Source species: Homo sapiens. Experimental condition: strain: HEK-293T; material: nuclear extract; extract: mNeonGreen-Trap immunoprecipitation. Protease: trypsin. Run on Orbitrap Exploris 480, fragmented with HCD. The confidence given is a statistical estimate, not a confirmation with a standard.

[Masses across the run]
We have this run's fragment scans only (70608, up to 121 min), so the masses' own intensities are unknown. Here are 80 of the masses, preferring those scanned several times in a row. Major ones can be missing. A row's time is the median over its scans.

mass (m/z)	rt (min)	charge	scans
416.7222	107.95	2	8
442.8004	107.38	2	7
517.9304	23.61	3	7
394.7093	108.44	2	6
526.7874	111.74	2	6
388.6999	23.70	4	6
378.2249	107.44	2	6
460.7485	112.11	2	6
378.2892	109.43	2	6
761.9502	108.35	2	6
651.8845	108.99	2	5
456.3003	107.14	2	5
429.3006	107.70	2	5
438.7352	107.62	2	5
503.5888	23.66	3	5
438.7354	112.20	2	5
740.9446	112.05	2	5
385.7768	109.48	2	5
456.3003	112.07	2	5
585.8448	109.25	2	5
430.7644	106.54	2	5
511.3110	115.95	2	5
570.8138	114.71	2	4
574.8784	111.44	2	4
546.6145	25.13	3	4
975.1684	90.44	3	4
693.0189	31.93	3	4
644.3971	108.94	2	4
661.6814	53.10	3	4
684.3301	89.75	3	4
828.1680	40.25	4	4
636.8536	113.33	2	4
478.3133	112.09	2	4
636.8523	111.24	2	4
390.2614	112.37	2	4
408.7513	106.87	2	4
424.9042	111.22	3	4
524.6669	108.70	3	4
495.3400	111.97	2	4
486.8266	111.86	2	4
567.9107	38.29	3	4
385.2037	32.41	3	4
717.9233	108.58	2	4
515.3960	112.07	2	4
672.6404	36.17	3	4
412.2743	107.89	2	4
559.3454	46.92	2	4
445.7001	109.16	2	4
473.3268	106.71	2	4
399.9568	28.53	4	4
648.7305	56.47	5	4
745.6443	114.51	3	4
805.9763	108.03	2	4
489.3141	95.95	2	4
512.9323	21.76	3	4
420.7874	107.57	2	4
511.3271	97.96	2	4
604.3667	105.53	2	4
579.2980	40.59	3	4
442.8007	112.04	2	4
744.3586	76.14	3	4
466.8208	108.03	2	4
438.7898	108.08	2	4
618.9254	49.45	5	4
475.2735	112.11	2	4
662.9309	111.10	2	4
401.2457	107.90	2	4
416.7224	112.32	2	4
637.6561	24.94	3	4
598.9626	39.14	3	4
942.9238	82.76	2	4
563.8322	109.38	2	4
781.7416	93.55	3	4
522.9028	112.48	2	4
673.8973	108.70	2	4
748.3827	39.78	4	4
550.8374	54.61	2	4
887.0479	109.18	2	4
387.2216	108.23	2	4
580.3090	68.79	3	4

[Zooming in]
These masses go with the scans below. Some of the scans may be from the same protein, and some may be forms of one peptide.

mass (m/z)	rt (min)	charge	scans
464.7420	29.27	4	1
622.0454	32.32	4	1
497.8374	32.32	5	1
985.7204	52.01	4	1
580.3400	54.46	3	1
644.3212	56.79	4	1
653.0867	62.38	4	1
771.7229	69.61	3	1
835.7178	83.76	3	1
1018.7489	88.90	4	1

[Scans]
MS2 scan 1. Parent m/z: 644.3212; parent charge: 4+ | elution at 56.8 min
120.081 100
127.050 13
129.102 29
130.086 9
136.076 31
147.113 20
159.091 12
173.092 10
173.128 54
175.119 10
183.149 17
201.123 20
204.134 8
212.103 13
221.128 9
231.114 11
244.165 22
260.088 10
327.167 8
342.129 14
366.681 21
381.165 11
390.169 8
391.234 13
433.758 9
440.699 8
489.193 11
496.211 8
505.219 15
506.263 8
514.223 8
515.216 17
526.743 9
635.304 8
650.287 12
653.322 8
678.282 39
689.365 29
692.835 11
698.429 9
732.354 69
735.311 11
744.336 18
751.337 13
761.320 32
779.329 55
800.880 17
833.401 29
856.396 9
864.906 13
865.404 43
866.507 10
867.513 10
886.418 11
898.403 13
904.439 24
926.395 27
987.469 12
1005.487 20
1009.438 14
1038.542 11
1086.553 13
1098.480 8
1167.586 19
Leading candidate: GDSIQNEKNPNPIESLEKESAFK, probability 0.60
Peak annotations: 147.113: y1, 1038.542: y9, 1167.586: y10, 689.365: y12^2, 260.088: b3, 129.102: y1-18, 130.086: y1-17, 120.081: imm. F
Another precursor seems to contribute: REDGGYTFTATPEDFPK (3+), giving 244.165: y2, 391.234: y3, 506.263: y4, 515.216: b5, 635.304: y5, 678.282: b6, 732.354: y6, 779.329: b7, 833.401: y7, 904.439: y8, 926.395: b8, 1005.487: y9, 1098.480: b10

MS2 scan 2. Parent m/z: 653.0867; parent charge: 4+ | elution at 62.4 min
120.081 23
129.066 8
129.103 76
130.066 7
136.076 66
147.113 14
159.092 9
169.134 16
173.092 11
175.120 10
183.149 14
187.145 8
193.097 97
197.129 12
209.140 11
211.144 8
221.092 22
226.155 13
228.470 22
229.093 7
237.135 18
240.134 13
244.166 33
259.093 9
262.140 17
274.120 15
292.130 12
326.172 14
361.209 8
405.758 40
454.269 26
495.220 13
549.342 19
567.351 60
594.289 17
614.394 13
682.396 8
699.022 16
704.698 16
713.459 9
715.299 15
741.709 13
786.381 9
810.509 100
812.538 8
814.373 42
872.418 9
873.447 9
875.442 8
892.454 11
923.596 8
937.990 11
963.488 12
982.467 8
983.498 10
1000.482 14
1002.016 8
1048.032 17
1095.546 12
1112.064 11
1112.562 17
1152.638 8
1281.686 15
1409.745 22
Leading candidate: AEPISSSISNMELELNIHNSKAPK, probability 0.60
Peak annotations: 147.113: y1, 244.166: y2, 682.396: y12^2, 704.698: y19^3, 129.103: y1-18, 226.155: y2-18, 1048.032: y19-17^2, 173.092: a2
Another precursor seems to contribute: GYEEVHVPALKPKPFGSEEQLLPVEKLPK (5+), giving 221.092: b2, 713.459: y6, 810.509: y7, 814.373: b7, 923.596: y8, 982.467: b9, 1095.546: b10

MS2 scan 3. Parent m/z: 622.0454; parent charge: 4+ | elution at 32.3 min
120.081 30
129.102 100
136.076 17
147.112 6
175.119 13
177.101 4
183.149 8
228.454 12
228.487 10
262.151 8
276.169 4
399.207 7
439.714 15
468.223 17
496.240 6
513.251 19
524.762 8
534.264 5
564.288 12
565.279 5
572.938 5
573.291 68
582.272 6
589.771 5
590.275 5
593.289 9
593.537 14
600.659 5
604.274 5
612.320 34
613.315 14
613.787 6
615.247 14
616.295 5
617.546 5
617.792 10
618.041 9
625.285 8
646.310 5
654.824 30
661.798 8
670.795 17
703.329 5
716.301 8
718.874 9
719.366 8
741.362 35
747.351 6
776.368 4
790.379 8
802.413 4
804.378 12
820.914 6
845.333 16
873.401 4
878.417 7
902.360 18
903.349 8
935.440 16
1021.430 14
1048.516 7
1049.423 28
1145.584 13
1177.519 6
Leading candidate: DNRNDTEGFKYPLGHEVNHSR, probability 0.99
Peak annotations: 175.119: y1, 262.151: y2, 399.207: y3, 513.251: y4, 612.320: y5, 741.362: y6, 878.417: y7, 439.714: y7^2, 935.440: y8, 468.223: y8^2, 1048.516: y9, 524.762: y9^2, 1145.584: y10, 573.291: y10^2, 654.824: y11^2, 718.874: y12^2, 820.914: y14^2, 593.289: y20^4, 615.247: b5, 716.301: b6, 845.333: b7, 902.360: b8, 1049.423: b9, 1177.519: b10, 670.795: b11^2, 804.378: b14^2, 582.272: b15^3, 625.285: b16^3, 564.288: y10-18^2, 646.310: y11-17^2, 661.798: b11-18^2, 1021.430: a9, 617.546: p-18^4, 617.792: p-17^4, 276.169: internal-FK, 534.264: internal-PLGHE, 120.081: imm. F, 136.076: imm. Y, 593.537: y20^4 iso1, 618.041: p-17^4 iso1

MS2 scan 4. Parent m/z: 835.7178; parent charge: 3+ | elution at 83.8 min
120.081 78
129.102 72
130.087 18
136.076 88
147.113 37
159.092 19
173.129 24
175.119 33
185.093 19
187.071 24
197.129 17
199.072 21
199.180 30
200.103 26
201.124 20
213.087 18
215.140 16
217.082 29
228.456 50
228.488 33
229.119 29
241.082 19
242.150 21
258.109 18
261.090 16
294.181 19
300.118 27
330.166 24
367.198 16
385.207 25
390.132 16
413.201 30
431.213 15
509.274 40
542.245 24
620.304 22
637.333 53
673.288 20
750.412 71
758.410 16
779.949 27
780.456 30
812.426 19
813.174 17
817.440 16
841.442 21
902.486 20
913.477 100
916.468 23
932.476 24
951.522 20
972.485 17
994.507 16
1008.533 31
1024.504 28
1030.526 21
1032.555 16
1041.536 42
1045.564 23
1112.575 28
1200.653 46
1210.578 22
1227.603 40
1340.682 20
Leading candidate: ETSIEMEESELDAQYLQNTFK, probability 0.99
Peak annotations: 147.113: y1, 294.181: y2, 509.274: y4, 637.333: y5, 750.412: y6, 913.477: y7, 1041.536: y8, 1112.575: y9, 1227.603: y10, 1340.682: y11, 431.213: b4, 129.102: y1-18, 130.087: y1-17, 620.304: y5-17, 367.198: y6-17^2, 1024.504: y8-17, 1210.578: y10-17, 213.087: b2-18, 300.118: b3-18, 413.201: b4-18, 542.245: b5-18, 673.288: b6-18, 173.129: internal-SI-28, 187.071: internal-DA, 199.072: internal-ES-18, 200.103: internal-AQ, 201.124: internal-SI, 217.082: internal-ES, 229.119: internal-LD, 242.150: internal-LQ, 261.090: internal-EM, 330.166: internal-SIE, 390.132: internal-EME, 120.081: imm. F, 136.076: imm. Y

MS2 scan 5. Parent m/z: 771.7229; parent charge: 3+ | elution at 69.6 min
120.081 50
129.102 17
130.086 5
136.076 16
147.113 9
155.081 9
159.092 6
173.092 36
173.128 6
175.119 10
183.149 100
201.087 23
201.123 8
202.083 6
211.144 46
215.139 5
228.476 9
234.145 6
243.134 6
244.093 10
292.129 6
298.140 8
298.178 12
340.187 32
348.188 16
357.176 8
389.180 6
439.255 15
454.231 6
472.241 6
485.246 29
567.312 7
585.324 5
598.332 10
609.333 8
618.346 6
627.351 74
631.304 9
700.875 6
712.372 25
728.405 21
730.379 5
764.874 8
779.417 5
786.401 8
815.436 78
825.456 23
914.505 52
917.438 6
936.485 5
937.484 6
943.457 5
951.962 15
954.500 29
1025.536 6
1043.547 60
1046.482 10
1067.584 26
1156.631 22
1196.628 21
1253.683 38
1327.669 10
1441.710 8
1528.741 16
Leading candidate: AEPISSSISNMELELNIHNSK, probability 0.90
Peak annotations: 147.113: y1, 234.145: y2, 348.188: y3, 485.246: y4, 598.332: y5, 712.372: y6, 825.456: y7, 954.500: y8, 1067.584: y9, 1196.628: y10, 1327.669: y11, 1441.710: y12, 1528.741: y13, 764.874: y13^2, 951.962: y17^2, 201.087: b2, 298.140: b3, 129.102: y1-18, 130.086: y1-17, 936.485: y8-18, 943.457: y17-17^2, 173.092: a2, 298.178: internal-PIS, 340.187: internal-EPI, 357.176: internal-ELN, 472.241: internal-PISSS, 585.324: internal-PISSSI

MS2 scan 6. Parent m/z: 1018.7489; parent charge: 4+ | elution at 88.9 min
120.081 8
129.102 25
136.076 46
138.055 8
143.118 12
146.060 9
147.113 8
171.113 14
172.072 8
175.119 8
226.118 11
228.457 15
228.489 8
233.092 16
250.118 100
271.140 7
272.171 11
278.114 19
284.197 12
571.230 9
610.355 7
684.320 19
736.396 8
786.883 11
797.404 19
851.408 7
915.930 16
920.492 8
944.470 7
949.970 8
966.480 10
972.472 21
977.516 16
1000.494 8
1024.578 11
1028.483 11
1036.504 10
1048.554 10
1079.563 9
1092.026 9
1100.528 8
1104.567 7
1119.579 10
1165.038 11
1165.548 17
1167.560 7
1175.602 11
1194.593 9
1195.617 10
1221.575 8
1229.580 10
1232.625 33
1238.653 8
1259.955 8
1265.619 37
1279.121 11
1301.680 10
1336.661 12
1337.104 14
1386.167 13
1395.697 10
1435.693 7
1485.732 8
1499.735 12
Leading candidate: NYPSQEELIKVVDVEEQQLEESGPHDLTETSYLPR, probability 0.99
Peak annotations: 175.119: y1, 272.171: y2, 736.396: y6, 966.480: y8, 1079.563: y9, 1194.593: y10, 1485.732: y13, 786.883: y14^2, 851.408: y15^2, 915.930: y16^2, 972.472: y17^2, 1036.504: y18^2, 1100.528: y19^2, 1165.038: y20^2, 1229.580: y21^2, 1279.121: y22^2, 1386.167: y24^2, 1435.693: y25^2, 1499.735: y26^2, 1265.619: y33^3, 278.114: b2, 1301.680: b11, 1092.026: y19-17^2, 250.118: a2, 684.320: internal-PSQEEL, 136.076: imm. Y, 1165.548: y20^2 iso1

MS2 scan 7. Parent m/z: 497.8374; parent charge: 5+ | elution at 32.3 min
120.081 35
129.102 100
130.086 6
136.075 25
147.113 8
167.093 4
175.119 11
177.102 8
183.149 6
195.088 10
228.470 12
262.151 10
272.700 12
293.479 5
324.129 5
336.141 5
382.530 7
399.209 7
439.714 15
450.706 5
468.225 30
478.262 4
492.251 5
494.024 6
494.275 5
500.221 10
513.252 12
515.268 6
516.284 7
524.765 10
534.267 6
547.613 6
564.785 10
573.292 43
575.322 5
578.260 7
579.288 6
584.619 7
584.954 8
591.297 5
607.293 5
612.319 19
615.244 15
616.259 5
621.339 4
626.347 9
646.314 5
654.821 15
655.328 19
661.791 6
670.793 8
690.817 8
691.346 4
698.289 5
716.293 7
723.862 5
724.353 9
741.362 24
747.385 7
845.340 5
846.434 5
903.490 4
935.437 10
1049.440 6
Same neutral mass as scan 3, in a different charge state and at about the same time. Shared peaks include that scan's y5, y6, y7^2, y8, y8^2, y9^2, y10^2 and y11^2.
Leading candidate: DNRNDTEGFKYPLGHEVNHSR, probability 0.99
Peak annotations: 175.119: y1, 262.151: y2, 399.209: y3, 513.252: y4, 612.319: y5, 741.362: y6, 439.714: y7^2, 293.479: y7^3, 935.437: y8, 468.225: y8^2, 524.765: y9^2, 573.292: y10^2, 382.530: y10^3, 654.821: y11^2, 547.613: y14^3, 500.221: b4, 615.244: b5, 716.293: b6, 845.340: b7, 670.793: b11^2, 564.785: y10-17^2, 646.314: y11-17^2, 698.289: b6-18, 661.791: b11-18^2, 167.093: internal-GH-28, 195.088: internal-GH, 324.129: internal-GHE, 534.267: internal-PLGHE, 120.081: imm. F, 136.075: imm. Y, 655.328: y11^2 iso1

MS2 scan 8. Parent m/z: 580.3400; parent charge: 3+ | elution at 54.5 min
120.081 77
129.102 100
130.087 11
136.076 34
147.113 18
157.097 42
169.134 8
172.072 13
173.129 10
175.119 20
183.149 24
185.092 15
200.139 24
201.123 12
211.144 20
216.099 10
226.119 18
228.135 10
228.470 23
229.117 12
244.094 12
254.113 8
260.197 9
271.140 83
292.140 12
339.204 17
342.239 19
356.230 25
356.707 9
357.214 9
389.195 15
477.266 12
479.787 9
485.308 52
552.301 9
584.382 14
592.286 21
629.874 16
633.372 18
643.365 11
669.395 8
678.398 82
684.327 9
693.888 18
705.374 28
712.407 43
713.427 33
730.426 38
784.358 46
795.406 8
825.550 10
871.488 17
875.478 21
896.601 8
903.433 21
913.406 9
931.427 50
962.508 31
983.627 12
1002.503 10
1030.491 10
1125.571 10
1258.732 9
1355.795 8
Leading candidate: VGNIPSSTSALKVPQLK, probability 0.99
Peak annotations: 147.113: y1, 260.197: y2, 485.308: y4, 584.382: y5, 825.550: y7, 896.601: y8, 983.627: y9, 1258.732: y12, 629.874: y12^2, 1355.795: y13, 678.398: y13^2, 157.097: b2, 271.140: b3, 130.087: y1-17, 669.395: y13-18^2, 254.113: b3-17, 129.102: a2, 339.204: internal-PQL
Another precursor seems to contribute: GVNEDTYSGILDCARK (3+), giving 592.286: y5, 705.374: y6, 875.478: y8, 962.508: y9, 1125.571: y10

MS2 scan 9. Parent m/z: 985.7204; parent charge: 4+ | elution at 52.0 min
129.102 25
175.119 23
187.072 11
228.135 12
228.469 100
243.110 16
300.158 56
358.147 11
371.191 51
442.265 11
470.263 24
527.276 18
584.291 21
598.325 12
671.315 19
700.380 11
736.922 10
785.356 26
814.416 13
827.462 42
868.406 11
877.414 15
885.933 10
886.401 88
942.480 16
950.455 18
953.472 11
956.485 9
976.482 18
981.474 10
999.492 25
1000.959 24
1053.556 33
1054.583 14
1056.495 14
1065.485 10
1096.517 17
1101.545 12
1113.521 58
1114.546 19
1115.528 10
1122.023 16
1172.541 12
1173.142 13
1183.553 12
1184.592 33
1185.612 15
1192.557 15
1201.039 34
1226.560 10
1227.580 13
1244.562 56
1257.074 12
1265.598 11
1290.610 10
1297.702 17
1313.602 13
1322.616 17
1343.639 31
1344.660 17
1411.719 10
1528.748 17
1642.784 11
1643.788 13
Leading candidate: ADLAVQKTPEMINQGTNQTEQNGQVMNITNSGHENK, probability 0.99
Peak annotations: 671.315: y6, 785.356: y7, 886.401: y8, 999.492: y9, 1113.521: y10, 1244.562: y11, 1343.639: y12, 1528.748: y14, 1642.784: y15, 1000.959: y18^2, 1122.023: y20^2, 1172.541: y21^2, 1201.039: y22^2, 187.072: b2, 300.158: b3, 371.191: b4, 470.263: b5, 598.325: b6, 827.462: b8, 1053.556: b10, 527.276: b10^2, 1184.592: b11, 1297.702: b12, 1411.719: b13, 129.102: y1-18, 868.406: y8-18, 1096.517: y10-17, 1226.560: y11-18, 877.414: y16-17^2, 1056.495: y19-17^2, 1313.602: y24-17^2, 584.291: b11-17^2, 1290.610: b24-17^2, 442.265: a5, 981.474: p-17^4, 228.135: internal-VQ, 243.110: internal-NQ, 1643.788: y15 iso1

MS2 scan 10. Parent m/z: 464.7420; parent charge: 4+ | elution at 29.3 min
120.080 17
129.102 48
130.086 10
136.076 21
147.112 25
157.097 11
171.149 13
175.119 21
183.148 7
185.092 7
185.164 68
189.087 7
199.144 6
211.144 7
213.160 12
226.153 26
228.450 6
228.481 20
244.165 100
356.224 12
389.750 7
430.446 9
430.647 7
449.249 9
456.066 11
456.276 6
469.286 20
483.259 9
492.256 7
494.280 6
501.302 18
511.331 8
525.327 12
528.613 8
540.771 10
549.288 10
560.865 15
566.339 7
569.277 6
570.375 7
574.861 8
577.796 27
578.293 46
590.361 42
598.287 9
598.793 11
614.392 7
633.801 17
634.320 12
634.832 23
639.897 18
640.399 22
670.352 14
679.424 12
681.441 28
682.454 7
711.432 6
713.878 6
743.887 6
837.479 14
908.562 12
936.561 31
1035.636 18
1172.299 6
Leading candidate: SPSPFTHTHLAQGYRR selected as M+1, probability 0.70
Peak annotations: 175.119: y1, 494.280: y3, 670.352: y11^2, 743.887: y12^2, 528.613: y13^3, 185.092: b2, 157.097: a2, 120.080: imm. F, 136.076: imm. Y

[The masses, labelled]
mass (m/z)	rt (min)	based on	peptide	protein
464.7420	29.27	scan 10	SPSPFTHTHLAQGYRR selected as M+1 (uncertain)	BRCA1, if the peptide is right
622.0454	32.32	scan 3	DNRNDTEGFKYPLGHEVNHSR	BRCA1
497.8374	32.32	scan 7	DNRNDTEGFKYPLGHEVNHSR	BRCA1
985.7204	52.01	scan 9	ADLAVQKTPEMINQGTNQTEQNGQVMNITNSGHENK	BRCA1
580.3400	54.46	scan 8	VGNIPSSTSALKVPQLK	BRCA1
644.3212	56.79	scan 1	GDSIQNEKNPNPIESLEKESAFK (uncertain)	BRCA1, if the peptide is right
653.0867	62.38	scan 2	AEPISSSISNMELELNIHNSKAPK (uncertain)	BRCA1, if the peptide is right
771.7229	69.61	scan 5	AEPISSSISNMELELNIHNSK	BRCA1
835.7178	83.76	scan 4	ETSIEMEESELDAQYLQNTFK	BRCA1
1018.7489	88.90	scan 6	NYPSQEELIKVVDVEEQQLEESGPHDLTETSYLPR	BRCA1

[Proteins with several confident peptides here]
- Scans 3, 4, 5, 6, 7, 8 and 9: 6 peptides of Breast cancer type 1 susceptibility protein (BRCA1, P38398). These scans cover residues 521-556, 584-604, 821-862, 1521-1555 and 1590-1606 of its 1863 residues. Scans 1, 2 and 10 may belong here too.